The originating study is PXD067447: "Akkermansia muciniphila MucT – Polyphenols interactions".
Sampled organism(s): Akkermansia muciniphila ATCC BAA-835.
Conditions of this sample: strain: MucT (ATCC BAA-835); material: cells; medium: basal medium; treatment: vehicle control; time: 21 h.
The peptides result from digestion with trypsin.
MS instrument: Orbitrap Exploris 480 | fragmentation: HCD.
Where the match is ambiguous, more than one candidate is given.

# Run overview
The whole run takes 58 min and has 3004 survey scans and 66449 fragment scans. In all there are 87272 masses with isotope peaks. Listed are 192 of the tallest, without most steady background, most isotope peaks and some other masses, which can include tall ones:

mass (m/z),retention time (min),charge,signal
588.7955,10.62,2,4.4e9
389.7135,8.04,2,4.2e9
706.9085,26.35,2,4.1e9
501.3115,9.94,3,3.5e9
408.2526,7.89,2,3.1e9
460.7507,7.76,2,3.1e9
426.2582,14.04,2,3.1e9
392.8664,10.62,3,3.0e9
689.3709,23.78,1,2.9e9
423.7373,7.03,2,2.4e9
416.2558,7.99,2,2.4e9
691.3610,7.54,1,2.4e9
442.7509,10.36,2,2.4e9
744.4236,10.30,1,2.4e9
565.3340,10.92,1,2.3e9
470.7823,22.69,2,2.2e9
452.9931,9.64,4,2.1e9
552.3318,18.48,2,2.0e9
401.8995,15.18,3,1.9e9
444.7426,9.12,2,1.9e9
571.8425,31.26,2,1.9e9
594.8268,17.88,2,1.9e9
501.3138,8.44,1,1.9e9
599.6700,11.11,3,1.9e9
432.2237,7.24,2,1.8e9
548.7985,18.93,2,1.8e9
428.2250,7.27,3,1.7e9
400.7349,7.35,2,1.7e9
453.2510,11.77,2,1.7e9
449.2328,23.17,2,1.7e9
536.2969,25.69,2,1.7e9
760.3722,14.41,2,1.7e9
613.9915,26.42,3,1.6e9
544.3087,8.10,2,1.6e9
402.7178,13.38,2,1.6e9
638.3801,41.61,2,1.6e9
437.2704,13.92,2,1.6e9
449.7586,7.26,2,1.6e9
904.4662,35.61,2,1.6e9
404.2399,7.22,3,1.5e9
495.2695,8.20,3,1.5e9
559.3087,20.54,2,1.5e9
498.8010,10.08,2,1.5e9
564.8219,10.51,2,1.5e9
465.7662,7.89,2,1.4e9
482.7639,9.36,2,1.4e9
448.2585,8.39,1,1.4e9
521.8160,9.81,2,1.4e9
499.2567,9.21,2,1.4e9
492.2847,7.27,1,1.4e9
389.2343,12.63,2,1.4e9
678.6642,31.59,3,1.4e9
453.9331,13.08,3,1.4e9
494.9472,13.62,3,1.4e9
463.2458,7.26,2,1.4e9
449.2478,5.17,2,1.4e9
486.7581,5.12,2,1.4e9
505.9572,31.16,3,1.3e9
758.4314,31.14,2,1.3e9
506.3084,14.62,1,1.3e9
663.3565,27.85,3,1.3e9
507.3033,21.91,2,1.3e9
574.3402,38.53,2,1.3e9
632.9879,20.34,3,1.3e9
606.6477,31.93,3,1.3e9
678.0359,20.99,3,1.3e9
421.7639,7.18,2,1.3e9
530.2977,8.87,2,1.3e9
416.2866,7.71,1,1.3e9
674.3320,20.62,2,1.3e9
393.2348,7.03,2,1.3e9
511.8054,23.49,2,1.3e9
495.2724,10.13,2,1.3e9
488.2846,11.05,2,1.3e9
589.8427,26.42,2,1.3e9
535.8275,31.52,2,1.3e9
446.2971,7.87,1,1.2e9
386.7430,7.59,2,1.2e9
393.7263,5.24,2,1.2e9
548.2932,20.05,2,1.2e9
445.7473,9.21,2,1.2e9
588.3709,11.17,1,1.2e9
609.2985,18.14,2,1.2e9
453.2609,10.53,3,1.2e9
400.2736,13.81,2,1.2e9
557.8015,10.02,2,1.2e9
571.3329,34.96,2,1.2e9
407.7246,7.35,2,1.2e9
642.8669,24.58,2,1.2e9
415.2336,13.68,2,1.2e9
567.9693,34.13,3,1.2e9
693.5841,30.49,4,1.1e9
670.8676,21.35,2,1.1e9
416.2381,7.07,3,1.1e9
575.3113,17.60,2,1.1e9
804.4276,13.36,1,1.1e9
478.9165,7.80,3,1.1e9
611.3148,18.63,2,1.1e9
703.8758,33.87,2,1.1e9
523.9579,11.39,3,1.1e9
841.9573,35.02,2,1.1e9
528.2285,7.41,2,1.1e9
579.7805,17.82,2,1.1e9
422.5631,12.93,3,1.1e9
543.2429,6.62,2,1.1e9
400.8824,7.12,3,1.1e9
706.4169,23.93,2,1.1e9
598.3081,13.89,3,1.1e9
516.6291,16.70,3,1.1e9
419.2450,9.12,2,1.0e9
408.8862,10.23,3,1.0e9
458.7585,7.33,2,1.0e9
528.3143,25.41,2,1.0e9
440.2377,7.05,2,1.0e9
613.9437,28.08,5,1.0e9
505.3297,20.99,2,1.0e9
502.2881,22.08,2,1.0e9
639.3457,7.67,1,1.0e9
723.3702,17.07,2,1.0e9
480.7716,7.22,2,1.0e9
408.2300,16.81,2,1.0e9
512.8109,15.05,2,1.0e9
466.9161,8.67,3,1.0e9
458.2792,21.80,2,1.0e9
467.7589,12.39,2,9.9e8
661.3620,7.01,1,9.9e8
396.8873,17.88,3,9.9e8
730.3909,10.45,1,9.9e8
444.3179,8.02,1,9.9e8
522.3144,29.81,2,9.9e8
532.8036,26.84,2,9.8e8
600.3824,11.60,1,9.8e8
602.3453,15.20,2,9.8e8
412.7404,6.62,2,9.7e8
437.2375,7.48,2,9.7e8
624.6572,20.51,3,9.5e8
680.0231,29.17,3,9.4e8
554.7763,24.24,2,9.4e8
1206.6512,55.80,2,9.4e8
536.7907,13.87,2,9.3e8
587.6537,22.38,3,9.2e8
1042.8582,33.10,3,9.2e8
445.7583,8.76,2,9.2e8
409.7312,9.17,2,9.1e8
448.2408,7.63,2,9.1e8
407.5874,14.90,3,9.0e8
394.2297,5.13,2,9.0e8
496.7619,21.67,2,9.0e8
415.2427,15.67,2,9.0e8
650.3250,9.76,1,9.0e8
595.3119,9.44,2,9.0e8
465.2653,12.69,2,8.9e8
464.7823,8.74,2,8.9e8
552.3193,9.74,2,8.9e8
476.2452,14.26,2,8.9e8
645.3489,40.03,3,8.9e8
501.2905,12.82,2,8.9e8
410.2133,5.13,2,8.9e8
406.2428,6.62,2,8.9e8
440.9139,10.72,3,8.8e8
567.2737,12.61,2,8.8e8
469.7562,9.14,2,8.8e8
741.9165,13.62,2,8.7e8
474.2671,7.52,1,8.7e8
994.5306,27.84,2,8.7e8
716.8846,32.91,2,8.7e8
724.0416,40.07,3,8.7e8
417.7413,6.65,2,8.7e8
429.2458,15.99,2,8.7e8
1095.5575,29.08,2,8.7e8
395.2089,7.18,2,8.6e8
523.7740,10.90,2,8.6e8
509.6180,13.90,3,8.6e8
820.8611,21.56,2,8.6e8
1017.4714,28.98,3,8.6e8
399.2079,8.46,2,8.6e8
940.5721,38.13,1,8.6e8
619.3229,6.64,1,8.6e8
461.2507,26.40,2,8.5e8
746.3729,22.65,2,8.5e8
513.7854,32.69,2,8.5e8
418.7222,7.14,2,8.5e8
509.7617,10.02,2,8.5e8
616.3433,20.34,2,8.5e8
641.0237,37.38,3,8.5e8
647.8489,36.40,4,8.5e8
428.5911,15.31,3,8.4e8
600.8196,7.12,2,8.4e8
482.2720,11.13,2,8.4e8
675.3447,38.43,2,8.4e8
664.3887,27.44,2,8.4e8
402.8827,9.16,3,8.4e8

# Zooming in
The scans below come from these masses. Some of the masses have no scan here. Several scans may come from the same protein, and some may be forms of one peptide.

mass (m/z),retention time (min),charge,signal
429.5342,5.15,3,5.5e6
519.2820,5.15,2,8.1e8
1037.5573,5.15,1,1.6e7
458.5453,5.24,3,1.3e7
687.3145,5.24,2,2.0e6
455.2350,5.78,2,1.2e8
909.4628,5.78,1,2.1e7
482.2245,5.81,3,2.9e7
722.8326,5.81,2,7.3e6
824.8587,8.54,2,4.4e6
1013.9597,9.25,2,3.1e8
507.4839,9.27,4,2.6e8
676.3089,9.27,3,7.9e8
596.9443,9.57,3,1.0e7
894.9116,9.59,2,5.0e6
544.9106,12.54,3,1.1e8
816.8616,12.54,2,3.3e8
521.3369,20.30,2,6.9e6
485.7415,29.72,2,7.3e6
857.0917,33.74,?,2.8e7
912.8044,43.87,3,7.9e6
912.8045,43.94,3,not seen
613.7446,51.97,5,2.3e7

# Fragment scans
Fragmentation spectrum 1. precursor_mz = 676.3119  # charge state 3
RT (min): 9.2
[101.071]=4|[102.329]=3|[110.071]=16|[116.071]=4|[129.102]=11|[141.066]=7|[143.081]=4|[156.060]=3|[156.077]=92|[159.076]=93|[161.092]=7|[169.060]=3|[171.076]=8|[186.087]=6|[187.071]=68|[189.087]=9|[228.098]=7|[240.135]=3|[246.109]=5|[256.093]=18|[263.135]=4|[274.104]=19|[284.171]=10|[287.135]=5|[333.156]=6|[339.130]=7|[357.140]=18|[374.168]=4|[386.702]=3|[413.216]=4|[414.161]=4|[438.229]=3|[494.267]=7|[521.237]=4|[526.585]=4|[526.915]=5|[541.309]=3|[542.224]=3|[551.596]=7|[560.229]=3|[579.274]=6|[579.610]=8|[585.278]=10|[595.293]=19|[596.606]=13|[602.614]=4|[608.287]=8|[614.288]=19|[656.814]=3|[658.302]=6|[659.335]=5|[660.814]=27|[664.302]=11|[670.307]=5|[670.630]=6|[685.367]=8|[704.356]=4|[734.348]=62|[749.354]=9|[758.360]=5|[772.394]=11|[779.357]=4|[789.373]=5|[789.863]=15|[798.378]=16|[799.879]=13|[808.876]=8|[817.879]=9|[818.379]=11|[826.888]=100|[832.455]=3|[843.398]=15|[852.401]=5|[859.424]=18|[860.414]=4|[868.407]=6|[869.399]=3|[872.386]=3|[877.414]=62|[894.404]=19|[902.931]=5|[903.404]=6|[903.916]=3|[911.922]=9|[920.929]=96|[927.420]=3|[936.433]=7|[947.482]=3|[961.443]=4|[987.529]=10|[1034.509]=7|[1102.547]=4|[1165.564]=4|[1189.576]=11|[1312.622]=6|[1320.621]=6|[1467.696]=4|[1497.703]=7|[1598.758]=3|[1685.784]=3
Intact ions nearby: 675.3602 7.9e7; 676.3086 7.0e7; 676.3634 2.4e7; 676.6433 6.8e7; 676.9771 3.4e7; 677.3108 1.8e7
Suggested sequence: DASTGQFMSDKSSGSKEKH
ID confidence: almost certain, 99%
Ions assigned:
826.888 y15(2+)
920.929 y17(2+)
159.076 a2
156.077 y1
187.071 b2
877.414 y16(2+)
734.348 y13(2+)
660.814 y12(2+)
274.104 b3
595.293 y11(2+)
614.288 y17(3+)
256.093 b3-H2O
859.424 y8
357.140 b4-H2O
798.378 y14(2+)
110.071 imm(H)
789.863 y14-NH3(2+)
772.394 y7
818.379 y15-NH3(2+)
1189.576 y11
987.529 y9
284.171 y2
585.278 y16(3+)
189.087 internal ST
911.922 y17-H2O(2+)
817.879 y15-H2O(2+)
685.367 y6
171.076 internal ST-H2O
161.092 internal ST-CO
494.267 y9(2+)
936.433 b18(2+)
868.407 y16-H2O(2+)
670.630 prec-NH3(3+)
1320.621 y12
186.087 internal GQ
333.156 internal GQF
789.373 y14-H2O(2+)
287.135 internal TGQ
246.109 a3
670.307 prec-H2O(3+)
374.168 internal STGQ
1102.547 y10
414.161 b5-H2O
101.071 imm(Q)
1467.696 y13
413.216 y3
169.060 b2-H2O
872.386 b17(2+)
541.309 y4
927.420 b18-H2O(2+)
560.229 b6
542.224 b6-H2O
386.702 y7(2+)

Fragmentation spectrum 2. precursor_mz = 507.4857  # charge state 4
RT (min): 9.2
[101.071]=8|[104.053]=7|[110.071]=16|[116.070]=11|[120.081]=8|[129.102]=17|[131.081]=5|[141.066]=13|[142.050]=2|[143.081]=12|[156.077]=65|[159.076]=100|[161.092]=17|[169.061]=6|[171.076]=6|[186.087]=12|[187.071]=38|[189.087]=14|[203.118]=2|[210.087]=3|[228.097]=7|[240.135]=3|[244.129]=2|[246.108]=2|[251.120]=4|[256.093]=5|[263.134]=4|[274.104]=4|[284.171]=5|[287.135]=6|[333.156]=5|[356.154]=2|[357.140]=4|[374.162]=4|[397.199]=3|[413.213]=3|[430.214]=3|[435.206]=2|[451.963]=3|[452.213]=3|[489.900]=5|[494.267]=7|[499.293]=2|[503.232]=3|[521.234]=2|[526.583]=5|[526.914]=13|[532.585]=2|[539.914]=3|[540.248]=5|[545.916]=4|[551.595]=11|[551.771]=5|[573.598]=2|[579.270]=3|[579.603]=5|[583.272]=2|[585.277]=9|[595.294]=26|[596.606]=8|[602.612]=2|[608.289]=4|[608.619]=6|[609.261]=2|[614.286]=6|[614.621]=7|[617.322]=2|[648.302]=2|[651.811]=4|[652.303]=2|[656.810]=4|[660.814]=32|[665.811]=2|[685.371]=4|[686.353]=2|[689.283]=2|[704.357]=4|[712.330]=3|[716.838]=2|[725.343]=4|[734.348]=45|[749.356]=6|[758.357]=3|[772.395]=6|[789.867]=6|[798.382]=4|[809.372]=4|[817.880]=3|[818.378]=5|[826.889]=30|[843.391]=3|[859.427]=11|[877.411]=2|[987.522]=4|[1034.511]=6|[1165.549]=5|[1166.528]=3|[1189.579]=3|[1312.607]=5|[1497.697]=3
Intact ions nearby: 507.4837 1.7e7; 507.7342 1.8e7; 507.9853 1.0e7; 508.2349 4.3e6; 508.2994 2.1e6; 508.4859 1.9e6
The same neutral mass as scan 1, at another charge and at about the same time. Shared peaks include that scan's y11(2+), y12(2+), y13(2+), y14(2+), y15(2+), y16(2+), y16(3+) and y17(3+).
Suggested sequence: DASTGQFMSDKSSGSKEKH
ID confidence: almost certain, 99%
Ions assigned:
159.076 a2
156.077 y1
734.348 y13(2+)
187.071 b2
660.814 y12(2+)
826.889 y15(2+)
595.294 y11(2+)
161.092 internal ST-CO
110.071 imm(H)
189.087 internal ST
186.087 internal GQ
859.427 y8
551.595 y15(3+)
585.277 y16(3+)
120.081 imm(F)
101.071 imm(Q)
494.267 y9(2+)
104.053 imm(M)
614.621 y17(3+) M+1
169.061 b2-H2O
772.395 y7
789.867 y14-NH3(2+)
171.076 internal ST-H2O
287.135 internal TGQ
614.286 y17(3+)
256.093 b3-H2O
818.378 y15-NH3(2+)
489.900 y13(3+)
333.156 internal GQF
284.171 y2
274.104 b3
798.382 y14(2+)
987.522 y9
357.140 b4-H2O
651.811 y12-H2O(2+)
725.343 y13-H2O(2+)
413.213 y3
1189.579 y11
817.880 y15-H2O(2+)
430.214 y8(2+)
397.199 y11(3+)
503.232 prec-NH3(4+)
877.411 y16(2+)
532.585 y14(3+)
652.303 y12-NH3(2+)
246.108 a3
244.129 internal DK
689.283 b7-H2O

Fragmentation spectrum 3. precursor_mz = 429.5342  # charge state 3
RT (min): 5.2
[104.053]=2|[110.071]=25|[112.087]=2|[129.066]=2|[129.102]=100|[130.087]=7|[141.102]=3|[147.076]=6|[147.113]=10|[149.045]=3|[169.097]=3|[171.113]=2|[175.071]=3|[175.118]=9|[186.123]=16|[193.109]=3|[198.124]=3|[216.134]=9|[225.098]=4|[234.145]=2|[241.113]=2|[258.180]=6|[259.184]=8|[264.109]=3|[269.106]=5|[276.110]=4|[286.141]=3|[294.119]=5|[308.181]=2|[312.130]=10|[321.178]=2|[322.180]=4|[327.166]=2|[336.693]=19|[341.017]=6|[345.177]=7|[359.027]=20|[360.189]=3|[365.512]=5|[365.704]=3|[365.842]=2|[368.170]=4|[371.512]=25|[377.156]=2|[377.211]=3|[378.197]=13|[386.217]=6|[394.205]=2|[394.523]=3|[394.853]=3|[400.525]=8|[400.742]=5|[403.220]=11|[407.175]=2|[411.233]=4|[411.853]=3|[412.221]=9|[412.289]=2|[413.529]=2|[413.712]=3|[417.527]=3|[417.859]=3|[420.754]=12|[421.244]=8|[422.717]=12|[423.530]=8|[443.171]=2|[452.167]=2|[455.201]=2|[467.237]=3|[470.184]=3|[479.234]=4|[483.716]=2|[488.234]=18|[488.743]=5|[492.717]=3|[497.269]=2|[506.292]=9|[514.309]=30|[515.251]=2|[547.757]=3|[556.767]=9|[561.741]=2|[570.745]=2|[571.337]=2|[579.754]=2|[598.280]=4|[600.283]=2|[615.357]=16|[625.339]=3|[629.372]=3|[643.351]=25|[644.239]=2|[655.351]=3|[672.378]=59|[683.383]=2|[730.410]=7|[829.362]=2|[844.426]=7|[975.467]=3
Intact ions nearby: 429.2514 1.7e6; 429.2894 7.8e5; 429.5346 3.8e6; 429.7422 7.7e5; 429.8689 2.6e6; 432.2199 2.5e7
Suggested sequence: SSHMGGSHKGSSK
ID confidence: almost certain, 99%
Ions assigned:
129.102 y1-H2O
643.351 y6
110.071 imm(H)
371.512 y11(3+)
488.234 y10(2+)
378.197 y4
422.717 y9(2+)
147.113 y1
312.130 b3
506.292 y5
556.767 y11(2+)
216.134 y2-H2O
423.530 prec-H2O(3+)
400.525 y12(3+)
130.087 y1-NH3
844.426 y9
147.076 a2
294.119 b3-H2O
322.180 y6(2+)
479.234 y10-H2O(2+)
175.071 b2
547.757 y11-H2O(2+)
360.189 y4-H2O
625.339 y6-H2O
413.712 y9-H2O(2+)
975.467 y10
443.171 b4
394.205 y8(2+)
570.745 b12(2+)
234.145 y2
561.741 b12-H2O(2+)
104.053 imm(M)
644.239 b7
483.716 b10(2+)
600.283 y12(2+)
455.201 b9(2+)
321.178 y3

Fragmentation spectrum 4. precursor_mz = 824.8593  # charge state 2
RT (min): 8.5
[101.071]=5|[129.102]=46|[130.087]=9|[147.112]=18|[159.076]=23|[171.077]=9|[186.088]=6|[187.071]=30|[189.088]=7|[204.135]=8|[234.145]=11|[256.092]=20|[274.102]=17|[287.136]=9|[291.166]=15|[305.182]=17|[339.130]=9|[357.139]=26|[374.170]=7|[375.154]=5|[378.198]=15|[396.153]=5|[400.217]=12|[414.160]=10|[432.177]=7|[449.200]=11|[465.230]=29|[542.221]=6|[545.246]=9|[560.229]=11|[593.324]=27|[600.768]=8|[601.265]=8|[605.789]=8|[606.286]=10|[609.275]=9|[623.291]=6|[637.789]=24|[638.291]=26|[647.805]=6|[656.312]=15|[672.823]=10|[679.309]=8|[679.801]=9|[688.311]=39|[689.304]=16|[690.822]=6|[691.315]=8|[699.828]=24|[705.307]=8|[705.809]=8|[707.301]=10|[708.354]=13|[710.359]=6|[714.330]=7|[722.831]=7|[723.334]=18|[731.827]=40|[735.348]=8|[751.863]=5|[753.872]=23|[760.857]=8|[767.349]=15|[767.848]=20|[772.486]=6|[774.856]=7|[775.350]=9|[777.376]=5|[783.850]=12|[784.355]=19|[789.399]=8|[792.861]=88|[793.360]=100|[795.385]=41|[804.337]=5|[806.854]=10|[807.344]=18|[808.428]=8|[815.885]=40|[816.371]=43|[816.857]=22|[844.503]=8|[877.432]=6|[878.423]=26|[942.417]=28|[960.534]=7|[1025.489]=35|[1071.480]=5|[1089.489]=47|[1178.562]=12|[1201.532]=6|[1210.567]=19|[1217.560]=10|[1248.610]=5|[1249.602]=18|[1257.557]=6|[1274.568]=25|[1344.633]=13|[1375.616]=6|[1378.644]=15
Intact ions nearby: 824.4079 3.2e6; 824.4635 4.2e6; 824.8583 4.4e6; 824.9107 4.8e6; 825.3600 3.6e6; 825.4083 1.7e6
Relative to scan 2, the neutral mass is about 378.21 Da lighter. Shared peaks include that scan's b2 and b3. Moved by the same mass, divided by the ion's charge: scan 2's y13(2+) to 545.246 (y10(2+) here), y14(2+) to 609.275 (y11(2+) here), y15(2+) to 637.789 (y12(2+) here), y16(2+) to 688.311 (y13(2+) here).
Suggested sequence: DASTGQFM[Oxidation]SDKSSGSK
ID confidence: almost certain, 99%
Ions assigned:
793.360 prec-CH4SO(2+) M+1
792.861 prec-CH4SO(2+)
1089.489 y10
129.102 y1-H2O
795.385 y8
731.827 y14(2+)
688.311 y13(2+)
1025.489 y10-CH4SO
187.071 b2
465.230 y5
942.417 y9
593.324 y6
357.139 b4-H2O
878.423 y9-CH4SO
638.291 y12(2+) M+1
1274.568 y12
637.789 y12(2+)
699.828 y14-CH4SO(2+)
159.076 a2
256.092 b3-H2O
767.848 y15(2+) M+1
1210.567 y12-CH4SO
147.112 y1
274.102 b3
378.198 y4
767.349 y15(2+)
656.312 y13-CH4SO(2+)
291.166 y3
708.354 y7
560.229 b6
234.145 y2
1217.560 y11
414.160 b5-H2O
707.301 b7
606.286 y12-CH4SO(2+) M+1
679.801 y13-NH3(2+)
545.246 y10(2+)
171.077 internal ST-H2O
609.275 y11(2+)
287.136 internal TGQ
130.087 y1-NH3
605.789 y12-CH4SO(2+)
679.309 y13-H2O(2+)
735.348 y15-CH4SO(2+)
601.265 y11-NH3(2+) M+1
600.768 y11-NH3(2+)
189.088 internal ST
722.831 y14-H2O(2+)
374.170 internal STGQ
432.177 b5
542.221 b6-H2O
1375.616 y13
186.088 internal GQ
1071.480 y10-H2O
101.071 imm(Q)
777.376 y8-H2O
375.154 b4

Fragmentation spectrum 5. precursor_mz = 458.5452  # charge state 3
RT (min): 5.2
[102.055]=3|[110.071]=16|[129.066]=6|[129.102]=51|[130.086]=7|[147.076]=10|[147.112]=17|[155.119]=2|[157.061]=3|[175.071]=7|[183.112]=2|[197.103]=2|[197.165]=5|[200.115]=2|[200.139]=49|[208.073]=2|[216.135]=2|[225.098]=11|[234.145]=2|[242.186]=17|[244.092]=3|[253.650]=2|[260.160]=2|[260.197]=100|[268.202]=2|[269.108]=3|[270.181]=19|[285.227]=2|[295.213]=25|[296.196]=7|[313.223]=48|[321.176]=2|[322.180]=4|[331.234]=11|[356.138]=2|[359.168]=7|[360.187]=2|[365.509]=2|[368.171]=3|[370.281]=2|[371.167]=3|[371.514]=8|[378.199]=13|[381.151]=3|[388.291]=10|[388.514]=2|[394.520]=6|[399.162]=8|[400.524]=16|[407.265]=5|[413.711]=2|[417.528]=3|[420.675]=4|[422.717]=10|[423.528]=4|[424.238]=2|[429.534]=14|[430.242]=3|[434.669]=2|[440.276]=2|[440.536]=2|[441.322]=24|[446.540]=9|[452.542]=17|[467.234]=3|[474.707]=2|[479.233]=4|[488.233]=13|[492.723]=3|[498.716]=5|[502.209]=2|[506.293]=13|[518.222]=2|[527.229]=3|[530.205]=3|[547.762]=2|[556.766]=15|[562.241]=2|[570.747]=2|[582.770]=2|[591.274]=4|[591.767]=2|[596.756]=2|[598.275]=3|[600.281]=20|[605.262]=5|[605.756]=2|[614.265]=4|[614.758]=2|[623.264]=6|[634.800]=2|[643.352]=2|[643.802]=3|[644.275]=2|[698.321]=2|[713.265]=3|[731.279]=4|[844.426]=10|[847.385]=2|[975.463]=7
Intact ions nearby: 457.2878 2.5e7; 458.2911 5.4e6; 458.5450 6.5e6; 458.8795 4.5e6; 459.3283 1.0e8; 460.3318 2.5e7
Compared with scan 3, this peptide measures about 87.03 Da heavier. Recurring here: scan 3's y9, y9(2+), y10, y10(2+), y11(2+), y11(3+), y12(2+) and y12(3+). Shifted by that mass, divided by the ion's charge: scan 3's b3 to 399.162 (b4 here), b4 to 530.205 (b5 here), b7 to 731.279 (b8 here), b9(2+) to 498.716 (b10(2+) here), b10(2+) to 527.229 (b11(2+) here).
Suggested sequence: SSSHMGGSHKGSSK
ID confidence: almost certain, 99%
Ions assigned:
129.102 y1-H2O
600.281 y12(2+)
452.542 prec-H2O(3+)
147.112 y1
110.071 imm(H)
400.524 y12(3+)
556.766 y11(2+)
429.534 y13(3+)
378.199 y4
488.233 y10(2+)
506.293 y5
422.717 y9(2+)
147.076 a2
844.426 y9
371.514 y11(3+)
399.162 b4
175.071 b2
130.086 y1-NH3
975.463 y10
498.716 b10(2+)
605.262 b13-H2O(2+)
591.274 y12-H2O(2+)
731.279 b8
322.180 y6(2+)
479.233 y10-H2O(2+)
614.265 b13(2+)
371.167 a4
530.205 b5
643.802 y13(2+)
381.151 b4-H2O
527.229 b11(2+)
157.061 b2-H2O
244.092 b3-H2O
713.265 b8-H2O
360.187 y4-H2O
547.762 y11-H2O(2+)
643.352 y6
234.145 y2
570.747 b12(2+)
434.669 b9(2+)
216.135 y2-H2O
605.756 b13-NH3(2+)
356.138 internal SHM
591.767 y12-NH3(2+)
321.176 y3
413.711 y9-H2O(2+)
253.650 y5(2+)
562.241 b12-NH3(2+)
634.800 y13-H2O(2+)
518.222 b11-H2O(2+)
502.209 a5

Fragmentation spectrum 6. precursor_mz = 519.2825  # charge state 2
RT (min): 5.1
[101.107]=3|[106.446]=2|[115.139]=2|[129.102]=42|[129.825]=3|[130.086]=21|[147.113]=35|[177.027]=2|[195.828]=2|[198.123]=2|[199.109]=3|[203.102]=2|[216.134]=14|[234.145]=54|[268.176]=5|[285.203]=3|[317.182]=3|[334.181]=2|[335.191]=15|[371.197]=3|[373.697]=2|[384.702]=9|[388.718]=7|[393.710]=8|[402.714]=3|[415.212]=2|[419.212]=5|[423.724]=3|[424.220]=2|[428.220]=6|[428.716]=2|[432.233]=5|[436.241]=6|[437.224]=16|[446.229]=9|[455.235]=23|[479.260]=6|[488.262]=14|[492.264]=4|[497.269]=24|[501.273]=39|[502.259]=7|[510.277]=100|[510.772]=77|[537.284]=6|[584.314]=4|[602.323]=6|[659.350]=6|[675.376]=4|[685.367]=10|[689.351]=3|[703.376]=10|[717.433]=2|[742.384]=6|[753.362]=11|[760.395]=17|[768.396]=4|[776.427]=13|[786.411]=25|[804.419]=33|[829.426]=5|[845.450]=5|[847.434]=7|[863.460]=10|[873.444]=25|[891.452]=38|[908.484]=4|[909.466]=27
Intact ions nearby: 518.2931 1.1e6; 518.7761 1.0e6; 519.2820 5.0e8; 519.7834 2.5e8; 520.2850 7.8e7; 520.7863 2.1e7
Suggested sequence: KRSETTTSK
ID confidence: almost certain, 99%
Ions assigned:
510.277 prec-H2O(2+)
510.772 prec-NH3(2+)
234.145 y2
129.102 y1-H2O
501.273 b4
891.452 b8
147.113 y1
804.419 b7
909.466 y8
873.444 b8-H2O
786.411 b7-H2O
455.235 y8(2+)
130.086 y1-NH3
437.224 b8-H2O(2+)
335.191 y3
216.134 y2-H2O
776.427 a7
753.362 y7
703.376 b6
685.367 b6-H2O
863.460 a8
446.229 b8(2+)
393.710 b7-H2O(2+)
602.323 b5
436.241 y4
537.284 y5
268.176 b2-NH3
419.212 y4-NH3
584.314 b5-H2O
675.376 a6
285.203 b2
402.714 b7(2+)
317.182 y3-H2O
101.107 a1
203.102 internal TT

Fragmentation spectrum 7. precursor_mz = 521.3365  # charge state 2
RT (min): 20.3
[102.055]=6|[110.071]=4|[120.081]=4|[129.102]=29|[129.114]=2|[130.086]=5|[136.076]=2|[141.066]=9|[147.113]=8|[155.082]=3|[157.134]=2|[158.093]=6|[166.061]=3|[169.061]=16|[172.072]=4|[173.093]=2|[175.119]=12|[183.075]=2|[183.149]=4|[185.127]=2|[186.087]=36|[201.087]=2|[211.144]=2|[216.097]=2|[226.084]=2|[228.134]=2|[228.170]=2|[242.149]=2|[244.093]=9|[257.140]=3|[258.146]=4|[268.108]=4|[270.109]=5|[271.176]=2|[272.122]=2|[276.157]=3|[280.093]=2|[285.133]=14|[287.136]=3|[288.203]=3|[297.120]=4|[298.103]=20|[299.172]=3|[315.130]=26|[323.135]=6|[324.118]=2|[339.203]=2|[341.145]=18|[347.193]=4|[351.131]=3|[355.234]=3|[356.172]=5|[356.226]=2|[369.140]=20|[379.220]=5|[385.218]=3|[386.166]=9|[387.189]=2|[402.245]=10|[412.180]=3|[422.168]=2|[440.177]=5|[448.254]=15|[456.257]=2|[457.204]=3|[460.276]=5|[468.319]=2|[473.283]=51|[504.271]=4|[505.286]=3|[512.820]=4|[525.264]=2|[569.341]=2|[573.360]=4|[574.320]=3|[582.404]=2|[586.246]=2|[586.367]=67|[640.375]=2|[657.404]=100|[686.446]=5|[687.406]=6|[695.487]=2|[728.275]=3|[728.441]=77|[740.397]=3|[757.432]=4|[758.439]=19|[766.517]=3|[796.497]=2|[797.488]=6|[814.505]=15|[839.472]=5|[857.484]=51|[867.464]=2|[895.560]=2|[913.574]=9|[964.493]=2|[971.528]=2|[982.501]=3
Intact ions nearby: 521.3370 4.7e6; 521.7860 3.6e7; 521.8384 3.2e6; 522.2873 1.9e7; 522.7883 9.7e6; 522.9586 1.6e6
Suggested sequence: KVQLLLAEK
ID confidence: highly likely, 90%
Ions assigned:
129.102 y1-H2O
814.505 y7
913.574 y8
147.113 y1
797.488 y7-NH3
102.055 imm(E)
686.446 y6
130.086 y1-NH3
460.276 y4
512.820 prec-NH3(2+)
258.146 y2-H2O
347.193 y3
573.360 y5
276.157 y2
766.517 b7
339.203 b3-NH3
796.497 y7-H2O
695.487 b6
895.560 b8
211.144 b2-NH3
582.404 b5
356.226 b3
228.170 b2
Apparently also in the isolation window: ANEAALANLR, 2+, precursor 521.79. Ions: y1 175.119, b2 186.087, y2 288.203, b3 315.130, b4 386.166, y3 402.245, b5 457.204, y4 473.283, y5 586.367, y6 657.404, y7 728.441, y8 857.484, y9 971.528

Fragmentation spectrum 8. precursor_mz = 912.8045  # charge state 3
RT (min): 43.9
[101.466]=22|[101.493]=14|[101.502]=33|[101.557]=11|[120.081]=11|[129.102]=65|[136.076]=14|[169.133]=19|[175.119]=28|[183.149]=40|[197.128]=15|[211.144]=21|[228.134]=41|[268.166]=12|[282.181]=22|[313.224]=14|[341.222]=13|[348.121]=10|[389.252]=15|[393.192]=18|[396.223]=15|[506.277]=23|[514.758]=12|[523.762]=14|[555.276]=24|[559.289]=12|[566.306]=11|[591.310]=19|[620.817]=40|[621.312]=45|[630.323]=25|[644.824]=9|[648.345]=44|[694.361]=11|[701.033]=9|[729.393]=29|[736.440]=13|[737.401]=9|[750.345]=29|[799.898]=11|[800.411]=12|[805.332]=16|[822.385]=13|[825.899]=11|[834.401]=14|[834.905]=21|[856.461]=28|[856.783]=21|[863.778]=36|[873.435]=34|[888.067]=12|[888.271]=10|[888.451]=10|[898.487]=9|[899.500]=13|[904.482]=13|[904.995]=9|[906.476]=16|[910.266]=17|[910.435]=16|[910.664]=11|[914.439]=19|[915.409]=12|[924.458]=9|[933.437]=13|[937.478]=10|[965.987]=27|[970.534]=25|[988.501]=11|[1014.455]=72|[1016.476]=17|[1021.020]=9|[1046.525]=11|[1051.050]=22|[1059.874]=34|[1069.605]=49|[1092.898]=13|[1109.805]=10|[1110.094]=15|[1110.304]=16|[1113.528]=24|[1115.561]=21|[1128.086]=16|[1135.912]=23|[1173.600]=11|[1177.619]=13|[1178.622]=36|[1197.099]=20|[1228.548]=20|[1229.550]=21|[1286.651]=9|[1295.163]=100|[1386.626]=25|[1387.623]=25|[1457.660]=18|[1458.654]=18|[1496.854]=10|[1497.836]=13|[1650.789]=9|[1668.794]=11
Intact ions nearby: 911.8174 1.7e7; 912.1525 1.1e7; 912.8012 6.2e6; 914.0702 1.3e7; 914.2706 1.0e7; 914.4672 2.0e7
Suggested sequence: AGVLPVAQYAVPIAGTDVTYEDLSMR
ID confidence: almost certain, 99%
Ions assigned:
1014.455 y8
1069.605 b11
228.134 b3
750.345 y6
175.119 y1
970.534 b10
630.323 internal PVAQYA
1387.623 y12 M+1
1386.626 y12
555.276 internal PIAGTD
1113.528 y9
506.277 y4
282.181 internal PIA
834.905 y15(2+) M+1
1229.550 y10 M+1
1228.548 y10
393.192 y3
1458.654 y13 M+1
1457.660 y13
396.223 internal PVAQ
313.224 a4
136.076 imm(Y)
834.401 y15(2+)
341.222 b4
899.500 b9
736.440 b8
559.289 internal PVAQY
268.166 internal PVA
825.899 y15-NH3(2+)
Apparently also in the isolation window: KPDYDADKLIEVSEMLKPVYEGLGKFASHRNEVVDSDTLR, 5+, precursor 913.67. Ions: y3 389.252, y5 591.310, b7 805.332, b8 933.437

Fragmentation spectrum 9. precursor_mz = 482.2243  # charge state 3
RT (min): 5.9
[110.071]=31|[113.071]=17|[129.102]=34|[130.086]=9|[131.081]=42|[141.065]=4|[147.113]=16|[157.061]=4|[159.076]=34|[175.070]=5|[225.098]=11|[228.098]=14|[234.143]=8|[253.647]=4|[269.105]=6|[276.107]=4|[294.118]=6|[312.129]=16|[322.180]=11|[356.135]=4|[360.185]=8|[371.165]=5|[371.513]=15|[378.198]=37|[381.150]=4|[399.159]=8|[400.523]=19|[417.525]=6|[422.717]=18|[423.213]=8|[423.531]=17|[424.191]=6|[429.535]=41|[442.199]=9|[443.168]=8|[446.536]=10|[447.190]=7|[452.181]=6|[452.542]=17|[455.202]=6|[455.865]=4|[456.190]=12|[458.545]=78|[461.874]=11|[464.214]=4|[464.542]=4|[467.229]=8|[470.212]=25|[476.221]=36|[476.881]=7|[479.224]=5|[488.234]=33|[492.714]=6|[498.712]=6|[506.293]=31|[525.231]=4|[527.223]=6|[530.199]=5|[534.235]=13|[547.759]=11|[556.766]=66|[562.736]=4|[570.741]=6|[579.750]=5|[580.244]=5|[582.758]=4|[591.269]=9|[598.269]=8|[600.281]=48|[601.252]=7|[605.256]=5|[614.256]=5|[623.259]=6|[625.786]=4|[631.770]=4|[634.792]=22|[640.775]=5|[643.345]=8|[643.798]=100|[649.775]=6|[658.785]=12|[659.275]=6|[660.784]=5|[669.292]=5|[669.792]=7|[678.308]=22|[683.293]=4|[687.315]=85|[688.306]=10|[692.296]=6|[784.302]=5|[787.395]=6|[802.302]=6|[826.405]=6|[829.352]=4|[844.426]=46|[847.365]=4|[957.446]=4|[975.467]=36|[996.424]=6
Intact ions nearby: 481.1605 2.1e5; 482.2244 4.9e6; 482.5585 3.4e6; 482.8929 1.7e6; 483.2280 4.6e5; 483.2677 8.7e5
Compared with scan 5, this peptide measures about 71.04 Da heavier. Shared peaks include scan 5's y9(2+), y10, y10(2+), y11(2+), y12(2+), y12(3+), y13(2+) and y13(3+). Shifted by that mass, divided by the ion's charge: scan 5's b8 to 802.302 (b9 here), b10(2+) to 534.235 (b11(2+) here), b13(2+) to 649.775 (b14(2+) here).
Suggested sequence: ASSSHMGGSHKGSSK
ID confidence: almost certain, 99%
Ions assigned:
643.798 y13(2+)
687.315 y14(2+)
458.545 y14(3+)
556.766 y11(2+)
600.281 y12(2+)
844.426 y9
131.081 a2
429.535 y13(3+)
378.198 y4
476.221 prec-H2O(3+)
975.467 y10
129.102 y1-H2O
159.076 b2
488.234 y10(2+)
110.071 imm(H)
506.293 y5
634.792 y13-H2O(2+)
678.308 y14-H2O(2+)
400.523 y12(3+)
422.717 y9(2+)
312.129 internal SSH
147.113 y1
228.098 b3-H2O
534.235 b11(2+)
322.180 y6(2+)
225.098 internal SH
547.759 y11-H2O(2+)
130.086 y1-NH3
591.269 y12-H2O(2+)
443.168 internal SSHM
234.143 y2
643.345 y6
399.159 internal SSSH
360.185 y4-H2O
269.105 internal HM
826.405 y9-H2O
294.118 internal SSH-H2O
649.775 b14(2+)
802.302 b9
787.395 y8
640.775 b14-H2O(2+)
784.302 b9-H2O
175.070 internal SS
525.231 b11-H2O(2+)
957.446 y10-H2O
253.647 y5(2+)
356.135 internal SHM
157.061 internal SS-H2O
141.065 b2-H2O

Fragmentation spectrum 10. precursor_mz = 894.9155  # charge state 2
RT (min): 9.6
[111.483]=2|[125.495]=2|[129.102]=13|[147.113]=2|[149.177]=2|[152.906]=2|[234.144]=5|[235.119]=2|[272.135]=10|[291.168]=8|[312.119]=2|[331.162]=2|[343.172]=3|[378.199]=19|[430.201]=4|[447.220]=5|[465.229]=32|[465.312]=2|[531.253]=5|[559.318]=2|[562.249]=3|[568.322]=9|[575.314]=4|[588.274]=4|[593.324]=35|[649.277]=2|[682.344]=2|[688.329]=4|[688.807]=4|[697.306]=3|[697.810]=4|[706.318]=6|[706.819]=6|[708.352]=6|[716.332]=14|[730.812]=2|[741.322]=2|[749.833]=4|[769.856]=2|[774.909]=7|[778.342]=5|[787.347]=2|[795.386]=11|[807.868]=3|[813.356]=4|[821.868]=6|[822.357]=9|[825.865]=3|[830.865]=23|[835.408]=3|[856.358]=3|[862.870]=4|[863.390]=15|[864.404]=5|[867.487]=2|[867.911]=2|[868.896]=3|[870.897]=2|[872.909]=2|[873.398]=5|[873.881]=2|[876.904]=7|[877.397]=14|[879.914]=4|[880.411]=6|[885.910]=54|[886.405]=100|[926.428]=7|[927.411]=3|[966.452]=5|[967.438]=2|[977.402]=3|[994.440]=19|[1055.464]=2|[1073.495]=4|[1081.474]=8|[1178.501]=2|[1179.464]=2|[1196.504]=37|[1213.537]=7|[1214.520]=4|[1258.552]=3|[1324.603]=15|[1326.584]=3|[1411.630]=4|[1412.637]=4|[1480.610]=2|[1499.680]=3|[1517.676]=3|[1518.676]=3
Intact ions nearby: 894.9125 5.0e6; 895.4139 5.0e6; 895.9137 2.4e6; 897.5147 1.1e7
Against scan 4, this peptide measures about 140.11 Da heavier. The peaks in common include scan 4's y1, y2, y3, y4, y5, y6, y7 and y8.
Suggested sequence: RDASTGQFMSDKSSGSK
ID confidence: almost certain, 99%
Ions assigned:
886.405 prec-NH3(2+)
885.910 prec-H2O(2+)
1196.504 b11
593.324 y6
465.229 y5
994.440 b9
378.199 y4
1324.603 b12
863.390 b8
716.332 b7
129.102 y1-H2O
795.386 y8
272.135 b2
291.168 y3
1081.474 b10
926.428 y9
821.868 b16(2+)
708.352 y7
706.819 b13(2+) M+1
706.318 b13(2+)
447.220 y5-H2O
966.452 a9
778.342 b15(2+)
234.144 y2
531.253 b5
1073.495 y10
430.201 b4
575.314 y6-H2O
813.356 b16-NH3(2+)
1412.637 b13 M+1
588.274 b6
697.810 b13-NH3(2+)
1411.630 b13
749.833 b14(2+)
1499.680 y15-H2O
1518.676 y15 M+1
977.402 b9-NH3
343.172 b3
1517.676 y15
835.408 a8
697.306 b13-H2O(2+)
807.868 y16-H2O(2+)
1258.552 y12
741.322 b14-NH3(2+)
1178.501 b11-H2O
1179.464 b11-NH3
147.113 y1
1055.464 y10-H2O
331.162 internal SDK

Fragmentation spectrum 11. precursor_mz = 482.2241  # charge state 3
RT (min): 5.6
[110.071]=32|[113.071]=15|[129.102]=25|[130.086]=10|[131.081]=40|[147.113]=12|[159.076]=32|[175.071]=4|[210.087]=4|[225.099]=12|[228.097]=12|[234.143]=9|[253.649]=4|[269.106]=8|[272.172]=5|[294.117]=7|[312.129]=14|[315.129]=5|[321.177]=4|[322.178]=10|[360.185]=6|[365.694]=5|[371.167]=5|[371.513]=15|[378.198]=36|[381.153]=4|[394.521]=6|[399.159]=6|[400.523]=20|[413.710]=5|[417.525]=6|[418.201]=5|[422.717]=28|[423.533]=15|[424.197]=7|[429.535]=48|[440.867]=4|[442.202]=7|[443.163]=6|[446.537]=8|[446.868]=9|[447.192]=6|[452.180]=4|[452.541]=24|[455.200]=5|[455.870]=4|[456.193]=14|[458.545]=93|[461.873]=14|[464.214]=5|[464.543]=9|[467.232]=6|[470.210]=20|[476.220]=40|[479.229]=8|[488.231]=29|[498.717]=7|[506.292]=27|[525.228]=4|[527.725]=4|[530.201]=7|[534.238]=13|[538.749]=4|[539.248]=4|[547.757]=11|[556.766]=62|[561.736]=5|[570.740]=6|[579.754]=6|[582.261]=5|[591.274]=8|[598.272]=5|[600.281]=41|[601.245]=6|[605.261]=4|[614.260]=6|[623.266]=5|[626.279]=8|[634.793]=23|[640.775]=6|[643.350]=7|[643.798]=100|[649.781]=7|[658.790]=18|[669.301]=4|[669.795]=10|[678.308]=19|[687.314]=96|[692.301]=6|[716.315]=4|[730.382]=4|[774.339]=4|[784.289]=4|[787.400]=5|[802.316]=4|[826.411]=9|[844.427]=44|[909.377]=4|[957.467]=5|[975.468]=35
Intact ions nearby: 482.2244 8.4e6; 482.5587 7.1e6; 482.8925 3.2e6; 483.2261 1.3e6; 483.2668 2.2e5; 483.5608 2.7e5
Same precursor as scan 9 and at about the same time. Recurring here: that scan's y10(2+), y11(2+), y12(2+), y12(3+), y13(2+), y13(3+), y14(2+) and y14(3+).
Suggested sequence: ASSSHMGGSHKGSSK
ID confidence: almost certain, 99%
Ions assigned:
643.798 y13(2+)
687.314 y14(2+)
458.545 y14(3+)
556.766 y11(2+)
429.535 y13(3+)
844.427 y9
600.281 y12(2+)
476.220 prec-H2O(3+)
131.081 a2
378.198 y4
975.468 y10
159.076 b2
110.071 imm(H)
488.231 y10(2+)
422.717 y9(2+)
506.292 y5
129.102 y1-H2O
634.793 y13-H2O(2+)
400.523 y12(3+)
678.308 y14-H2O(2+)
312.129 internal SSH
534.238 b11(2+)
147.113 y1
225.099 internal SH
228.097 b3-H2O
547.757 y11-H2O(2+)
322.178 y6(2+)
130.086 y1-NH3
826.411 y9-H2O
234.143 y2
479.229 y10-H2O(2+)
269.106 internal HM
591.274 y12-H2O(2+)
294.117 internal SSH-H2O
643.350 y6
649.781 b14(2+)
640.775 b14-H2O(2+)
360.185 y4-H2O
601.245 b6
399.159 internal SSSH
365.694 y7(2+)
957.467 y10-H2O
315.129 b4-H2O
413.710 y9-H2O(2+)
787.400 y8
321.177 y3
802.316 b9
525.228 b11-H2O(2+)
175.071 internal SS
253.649 y5(2+)
730.382 y7

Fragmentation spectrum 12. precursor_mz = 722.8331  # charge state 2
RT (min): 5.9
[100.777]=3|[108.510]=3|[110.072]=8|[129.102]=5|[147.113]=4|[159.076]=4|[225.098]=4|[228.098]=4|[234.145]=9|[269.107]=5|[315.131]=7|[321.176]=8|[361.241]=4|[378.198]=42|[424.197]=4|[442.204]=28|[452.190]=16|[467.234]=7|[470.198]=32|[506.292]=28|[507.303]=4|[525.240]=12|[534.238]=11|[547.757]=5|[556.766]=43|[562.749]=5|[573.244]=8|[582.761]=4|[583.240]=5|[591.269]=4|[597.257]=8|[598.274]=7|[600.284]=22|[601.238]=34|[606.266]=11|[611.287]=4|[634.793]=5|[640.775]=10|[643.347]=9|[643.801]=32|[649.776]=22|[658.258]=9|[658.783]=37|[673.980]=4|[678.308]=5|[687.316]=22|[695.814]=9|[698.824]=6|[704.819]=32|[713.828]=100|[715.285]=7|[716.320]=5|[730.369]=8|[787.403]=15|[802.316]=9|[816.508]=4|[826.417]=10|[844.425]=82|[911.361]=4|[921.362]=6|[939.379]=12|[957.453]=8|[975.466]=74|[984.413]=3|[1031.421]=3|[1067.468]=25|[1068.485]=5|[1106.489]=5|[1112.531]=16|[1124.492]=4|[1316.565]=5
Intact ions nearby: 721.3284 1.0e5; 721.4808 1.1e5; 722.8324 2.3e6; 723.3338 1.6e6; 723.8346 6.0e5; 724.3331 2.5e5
The same neutral mass as scan 9, in a different charge state and at about the same time. Shared peaks include that scan's y6, y8, y9, y10, y11(2+), y12(2+), y13(2+) and y14(2+).
Suggested sequence: ASSSHMGGSHKGSSK
ID confidence: almost certain, 99%
Ions assigned:
713.828 prec-H2O(2+)
844.425 y9
975.466 y10
556.766 y11(2+)
378.198 y4
601.238 b6
643.801 y13(2+)
470.198 b5
442.204 a5
506.292 y5
1067.468 b11
687.316 y14(2+)
600.284 y12(2+)
649.776 b14(2+)
452.190 b5-H2O
1112.531 y11
787.403 y8
525.240 b11-H2O(2+)
939.379 b10
606.266 b13(2+)
534.238 b11(2+)
826.417 y9-H2O
640.775 b14-H2O(2+)
802.316 b9
643.347 y6
234.145 y2
658.258 b7
110.072 imm(H)
597.257 b13-H2O(2+)
321.176 y3
573.244 a6
957.453 y10-H2O
715.285 b8
315.131 b4-H2O
921.362 b10-H2O
634.793 y13-H2O(2+)
269.107 internal HM
1106.489 b12-H2O
678.308 y14-H2O(2+)
129.102 y1-H2O
547.757 y11-H2O(2+)
562.749 b12(2+)
159.076 b2
1124.492 b12
147.113 y1
225.098 internal SH
228.098 b3-H2O
591.269 y12-H2O(2+)

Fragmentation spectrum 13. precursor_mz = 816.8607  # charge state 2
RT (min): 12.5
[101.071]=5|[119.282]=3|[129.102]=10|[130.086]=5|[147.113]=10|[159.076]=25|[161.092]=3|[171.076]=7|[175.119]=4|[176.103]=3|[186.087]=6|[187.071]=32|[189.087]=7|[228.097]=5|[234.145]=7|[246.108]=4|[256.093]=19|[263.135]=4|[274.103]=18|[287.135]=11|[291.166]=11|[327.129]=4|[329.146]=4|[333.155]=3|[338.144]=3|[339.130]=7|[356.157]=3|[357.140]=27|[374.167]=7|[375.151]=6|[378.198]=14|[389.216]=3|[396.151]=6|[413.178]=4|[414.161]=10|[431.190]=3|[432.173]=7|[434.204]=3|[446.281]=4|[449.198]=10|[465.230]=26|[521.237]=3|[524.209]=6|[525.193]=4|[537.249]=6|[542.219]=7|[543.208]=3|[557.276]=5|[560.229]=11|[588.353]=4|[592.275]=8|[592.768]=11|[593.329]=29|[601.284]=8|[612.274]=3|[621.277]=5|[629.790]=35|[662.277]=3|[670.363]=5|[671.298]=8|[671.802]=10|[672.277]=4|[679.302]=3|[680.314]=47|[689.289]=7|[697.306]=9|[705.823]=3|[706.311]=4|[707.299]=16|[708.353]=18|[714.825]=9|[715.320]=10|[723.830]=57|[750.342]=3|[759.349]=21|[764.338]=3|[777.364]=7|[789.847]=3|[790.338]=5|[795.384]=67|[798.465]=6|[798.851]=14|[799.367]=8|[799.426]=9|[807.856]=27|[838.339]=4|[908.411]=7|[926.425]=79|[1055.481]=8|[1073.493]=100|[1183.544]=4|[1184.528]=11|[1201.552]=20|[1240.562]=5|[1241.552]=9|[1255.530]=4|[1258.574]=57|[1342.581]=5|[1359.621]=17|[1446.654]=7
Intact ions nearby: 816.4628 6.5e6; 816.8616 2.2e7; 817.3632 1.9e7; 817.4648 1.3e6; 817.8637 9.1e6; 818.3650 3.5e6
Relative to scan 4, this peptide measures about 16.00 Da lighter. The peaks in common include that scan's y1, y2, y3, y4, y5, y6, y7 and y8. Moved by the same mass, divided by the ion's charge: scan 4's y9 to 926.425, y10 to 1073.493, y10(2+) to 537.249, y11 to 1201.552, y11(2+) to 601.284.
Suggested sequence: DASTGQFMSDKSSGSK
ID confidence: almost certain, 99%
Ions assigned:
1073.493 y10
926.425 y9
795.384 y8
1258.574 y12
723.830 y14(2+)
680.314 y13(2+)
629.790 y12(2+)
187.071 b2
593.329 y6
357.140 b4-H2O
807.856 prec-H2O(2+)
465.230 y5
159.076 a2
759.349 y15(2+)
1201.552 y11
256.093 b3-H2O
274.103 b3
708.353 y7
1359.621 y13
707.299 b7
378.198 y4
287.135 internal TGQ
560.229 b6
291.166 y3
1184.528 y11-NH3
592.768 y11-NH3(2+)
147.113 y1
414.161 b5-H2O
715.320 y14-NH3(2+)
671.802 y13-NH3(2+)
129.102 y1-H2O
1241.552 y12-NH3
714.825 y14-H2O(2+)
1055.481 y10-H2O
601.284 y11(2+)
592.275 y11-H2O(2+)
234.145 y2
908.411 y9-H2O
432.173 b5
1446.654 y14
171.076 internal ST-H2O
374.167 internal STGQ
689.289 b7-H2O
542.219 b6-H2O
189.087 internal ST
537.249 y10(2+)
186.087 internal GQ
375.151 b4
621.277 y12-NH3(2+)
101.071 imm(Q)
1240.562 y12-H2O
130.086 y1-NH3
838.339 b8
1255.530 b12
246.108 a3
1183.544 y11-H2O
333.155 internal GQF
161.092 internal ST-CO
750.342 y15-H2O(2+)
434.204 internal TGQF
679.302 a7
543.208 b6-NH3

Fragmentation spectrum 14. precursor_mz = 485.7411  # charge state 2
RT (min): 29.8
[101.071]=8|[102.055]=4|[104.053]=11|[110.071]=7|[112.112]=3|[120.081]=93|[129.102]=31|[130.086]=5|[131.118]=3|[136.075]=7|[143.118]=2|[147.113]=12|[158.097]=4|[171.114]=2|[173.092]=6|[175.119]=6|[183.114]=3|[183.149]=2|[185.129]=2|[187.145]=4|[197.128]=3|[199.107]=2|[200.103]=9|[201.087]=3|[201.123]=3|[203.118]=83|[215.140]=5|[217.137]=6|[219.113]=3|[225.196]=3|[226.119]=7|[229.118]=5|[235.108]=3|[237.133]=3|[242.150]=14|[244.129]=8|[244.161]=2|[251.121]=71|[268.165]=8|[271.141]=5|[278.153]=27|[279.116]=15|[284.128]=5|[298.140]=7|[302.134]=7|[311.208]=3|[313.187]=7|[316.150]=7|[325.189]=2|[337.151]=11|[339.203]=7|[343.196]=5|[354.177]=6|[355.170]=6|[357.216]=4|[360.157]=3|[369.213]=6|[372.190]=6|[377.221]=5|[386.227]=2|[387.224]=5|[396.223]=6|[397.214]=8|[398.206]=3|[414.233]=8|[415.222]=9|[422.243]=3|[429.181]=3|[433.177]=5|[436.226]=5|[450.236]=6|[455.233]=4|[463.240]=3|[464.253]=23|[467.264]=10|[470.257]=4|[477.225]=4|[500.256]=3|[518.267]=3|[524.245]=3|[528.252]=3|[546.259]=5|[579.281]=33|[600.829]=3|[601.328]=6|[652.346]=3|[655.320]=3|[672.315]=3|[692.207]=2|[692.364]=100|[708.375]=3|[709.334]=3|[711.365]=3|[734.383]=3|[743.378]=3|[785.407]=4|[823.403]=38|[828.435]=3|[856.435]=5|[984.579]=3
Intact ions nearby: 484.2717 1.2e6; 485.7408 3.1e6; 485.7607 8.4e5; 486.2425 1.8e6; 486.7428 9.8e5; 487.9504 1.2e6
Suggested sequence: FMIDSVMK
ID confidence: almost certain, 99%
Ions assigned:
692.364 y6
120.081 imm(F)
251.121 a2
823.403 y7
579.281 y5
129.102 y1-H2O
278.153 y2
464.253 y4
279.116 b2
147.113 y1
104.053 imm(M)
316.150 internal IDS
302.134 internal DSV
298.140 internal IDS-H2O
130.086 y1-NH3
377.221 y3
229.118 internal ID
433.177 internal DSVM
477.225 prec-NH3(2+)
360.157 internal MID
201.123 internal ID-CO

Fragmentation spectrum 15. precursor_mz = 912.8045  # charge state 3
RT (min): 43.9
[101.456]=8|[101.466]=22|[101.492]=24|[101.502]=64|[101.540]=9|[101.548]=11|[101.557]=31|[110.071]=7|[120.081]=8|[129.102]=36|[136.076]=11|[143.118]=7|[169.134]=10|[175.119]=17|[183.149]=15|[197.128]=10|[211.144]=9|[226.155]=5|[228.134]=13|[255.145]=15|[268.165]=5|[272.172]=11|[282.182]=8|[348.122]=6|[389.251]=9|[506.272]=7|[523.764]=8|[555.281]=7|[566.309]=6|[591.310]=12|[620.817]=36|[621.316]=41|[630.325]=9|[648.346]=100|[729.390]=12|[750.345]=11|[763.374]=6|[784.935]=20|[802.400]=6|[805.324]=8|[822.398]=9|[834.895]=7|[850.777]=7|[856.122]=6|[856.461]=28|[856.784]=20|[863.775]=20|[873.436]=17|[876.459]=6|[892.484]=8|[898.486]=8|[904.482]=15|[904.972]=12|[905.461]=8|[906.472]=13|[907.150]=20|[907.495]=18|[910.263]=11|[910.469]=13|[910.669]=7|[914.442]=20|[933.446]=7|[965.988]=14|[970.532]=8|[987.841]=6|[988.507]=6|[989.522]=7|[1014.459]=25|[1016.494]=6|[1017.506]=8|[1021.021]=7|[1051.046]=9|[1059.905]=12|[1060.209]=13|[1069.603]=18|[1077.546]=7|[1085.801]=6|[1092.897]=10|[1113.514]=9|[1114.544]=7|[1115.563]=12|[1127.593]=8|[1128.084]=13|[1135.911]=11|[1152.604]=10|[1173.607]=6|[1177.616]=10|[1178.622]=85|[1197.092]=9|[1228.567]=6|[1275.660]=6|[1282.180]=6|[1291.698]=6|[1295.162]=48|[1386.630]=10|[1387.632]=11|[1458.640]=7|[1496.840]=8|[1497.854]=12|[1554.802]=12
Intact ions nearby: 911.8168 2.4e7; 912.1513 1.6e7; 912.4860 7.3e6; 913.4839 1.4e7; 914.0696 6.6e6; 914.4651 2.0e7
The same precursor as scan 8 and at about the same time. The peaks in common include scan 8's b11, y1, y4, y6, y8, y9, y10 and y12.
Suggested sequence: AGVLPVAQYAVPIAGTDVTYEDLSMR
ID confidence: highly likely, 90%
Ions assigned:
1014.459 y8
1069.603 b11
175.119 y1
228.134 b3
136.076 imm(Y)
1387.632 y12 M+1
750.345 y6
1386.630 y12
1113.514 y9
970.532 b10
506.272 y4
1228.567 y10

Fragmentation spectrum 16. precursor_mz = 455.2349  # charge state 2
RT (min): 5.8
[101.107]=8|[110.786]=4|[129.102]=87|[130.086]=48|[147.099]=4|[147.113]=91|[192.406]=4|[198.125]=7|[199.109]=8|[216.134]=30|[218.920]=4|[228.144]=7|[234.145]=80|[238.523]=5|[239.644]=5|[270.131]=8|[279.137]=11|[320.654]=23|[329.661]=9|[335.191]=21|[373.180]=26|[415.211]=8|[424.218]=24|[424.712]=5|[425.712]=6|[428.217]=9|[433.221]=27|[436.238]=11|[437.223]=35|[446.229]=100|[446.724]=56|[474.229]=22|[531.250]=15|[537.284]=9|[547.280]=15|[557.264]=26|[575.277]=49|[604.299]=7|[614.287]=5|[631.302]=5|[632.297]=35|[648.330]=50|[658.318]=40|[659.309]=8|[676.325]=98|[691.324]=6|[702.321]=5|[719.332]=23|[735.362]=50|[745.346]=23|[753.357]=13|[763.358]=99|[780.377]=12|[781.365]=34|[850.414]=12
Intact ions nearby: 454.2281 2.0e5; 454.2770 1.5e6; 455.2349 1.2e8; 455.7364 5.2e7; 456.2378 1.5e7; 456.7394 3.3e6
Relative to scan 6, this peptide measures about 128.10 Da lighter. The peaks in common include that scan's y1, y2, y3, y4, y5 and y7. Shifted by that mass: that scan's b4 to 373.180 (b3 here), b5 to 474.229 (b4 here), b6 to 575.277 (b5 here), b7 to 676.325 (b6 here), b8 to 763.358 (b7 here).
Suggested sequence: RSETTTSK
ID confidence: almost certain, 99%
Ions assigned:
446.229 prec-H2O(2+)
763.358 b7
676.325 b6
147.113 y1
129.102 y1-H2O
234.145 y2
446.724 prec-NH3(2+)
648.330 a6
735.362 a7
575.277 b5
130.086 y1-NH3
658.318 b6-H2O
216.134 y2-H2O
373.180 b3
557.264 b5-H2O
745.346 b7-H2O
474.229 b4
335.191 y3
547.280 a5
753.357 y7
279.137 b5-H2O(2+)
436.238 y4
329.661 b6-H2O(2+)
537.284 y5
101.107 imm(K)

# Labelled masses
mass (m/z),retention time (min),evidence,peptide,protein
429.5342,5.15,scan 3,SSHMGGSHKGSSK,Uncharacterized protein (A0A2N8IXS5)
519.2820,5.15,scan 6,KRSETTTSK,Uncharacterized protein (A0A2N8IXS5)
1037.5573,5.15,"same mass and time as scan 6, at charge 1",KRSETTTSK,Uncharacterized protein (A0A2N8IXS5)
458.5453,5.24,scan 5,SSSHMGGSHKGSSK,Uncharacterized protein (A0A2N8IXS5)
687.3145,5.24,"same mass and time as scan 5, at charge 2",SSSHMGGSHKGSSK,Uncharacterized protein (A0A2N8IXS5)
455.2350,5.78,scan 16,RSETTTSK,Uncharacterized protein (A0A2N8IXS5)
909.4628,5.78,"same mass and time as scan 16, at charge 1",RSETTTSK,Uncharacterized protein (A0A2N8IXS5)
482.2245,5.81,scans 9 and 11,ASSSHMGGSHKGSSK,Uncharacterized protein (A0A2N8IXS5)
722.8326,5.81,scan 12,ASSSHMGGSHKGSSK,Uncharacterized protein (A0A2N8IXS5)
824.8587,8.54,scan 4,DASTGQFM[Oxidation]SDKSSGSK,Uncharacterized protein (A0A2N8IXS5)
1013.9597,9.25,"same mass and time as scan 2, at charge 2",DASTGQFMSDKSSGSKEKH,Uncharacterized protein (A0A2N8IXS5)
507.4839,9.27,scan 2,DASTGQFMSDKSSGSKEKH,Uncharacterized protein (A0A2N8IXS5)
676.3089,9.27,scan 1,DASTGQFMSDKSSGSKEKH,Uncharacterized protein (A0A2N8IXS5)
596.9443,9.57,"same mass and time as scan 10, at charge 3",RDASTGQFMSDKSSGSK,Uncharacterized protein (A0A2N8IXS5)
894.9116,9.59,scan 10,RDASTGQFMSDKSSGSK,Uncharacterized protein (A0A2N8IXS5)
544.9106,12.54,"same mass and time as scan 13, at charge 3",DASTGQFMSDKSSGSK,Uncharacterized protein (A0A2N8IXS5)
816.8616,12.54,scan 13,DASTGQFMSDKSSGSK,Uncharacterized protein (A0A2N8IXS5)
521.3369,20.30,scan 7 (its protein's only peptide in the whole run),KVQLLLAEK,"Alpha-1,2-fucosyltransferase (B2UPL8) (rests on one peptide)"
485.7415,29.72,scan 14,FMIDSVMK,"Putative sigma E regulatory protein, MucB/RseB (B2UL48)"
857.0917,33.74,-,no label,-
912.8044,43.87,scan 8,AGVLPVAQYAVPIAGTDVTYEDLSMR,"Putative sigma E regulatory protein, MucB/RseB (B2UL48)"
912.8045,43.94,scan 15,AGVLPVAQYAVPIAGTDVTYEDLSMR,"Putative sigma E regulatory protein, MucB/RseB (B2UL48)"
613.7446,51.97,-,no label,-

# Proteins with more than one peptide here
- Scans 1, 2, 3, 4, 5, 6, 9, 10, 11, 12, 13 and 16: 8 peptides of Uncharacterized protein (CXT95_01455, A0A2N8IXS5). These scans cover residues 15-38 and 45-64 of its 64 residues.
- Scans 8, 14 and 15: 2 peptides of Putative sigma E regulatory protein, MucB/RseB (Amuc_1499, B2UL48). These scans cover residues 107-132 and 200-207 of its 243 residues.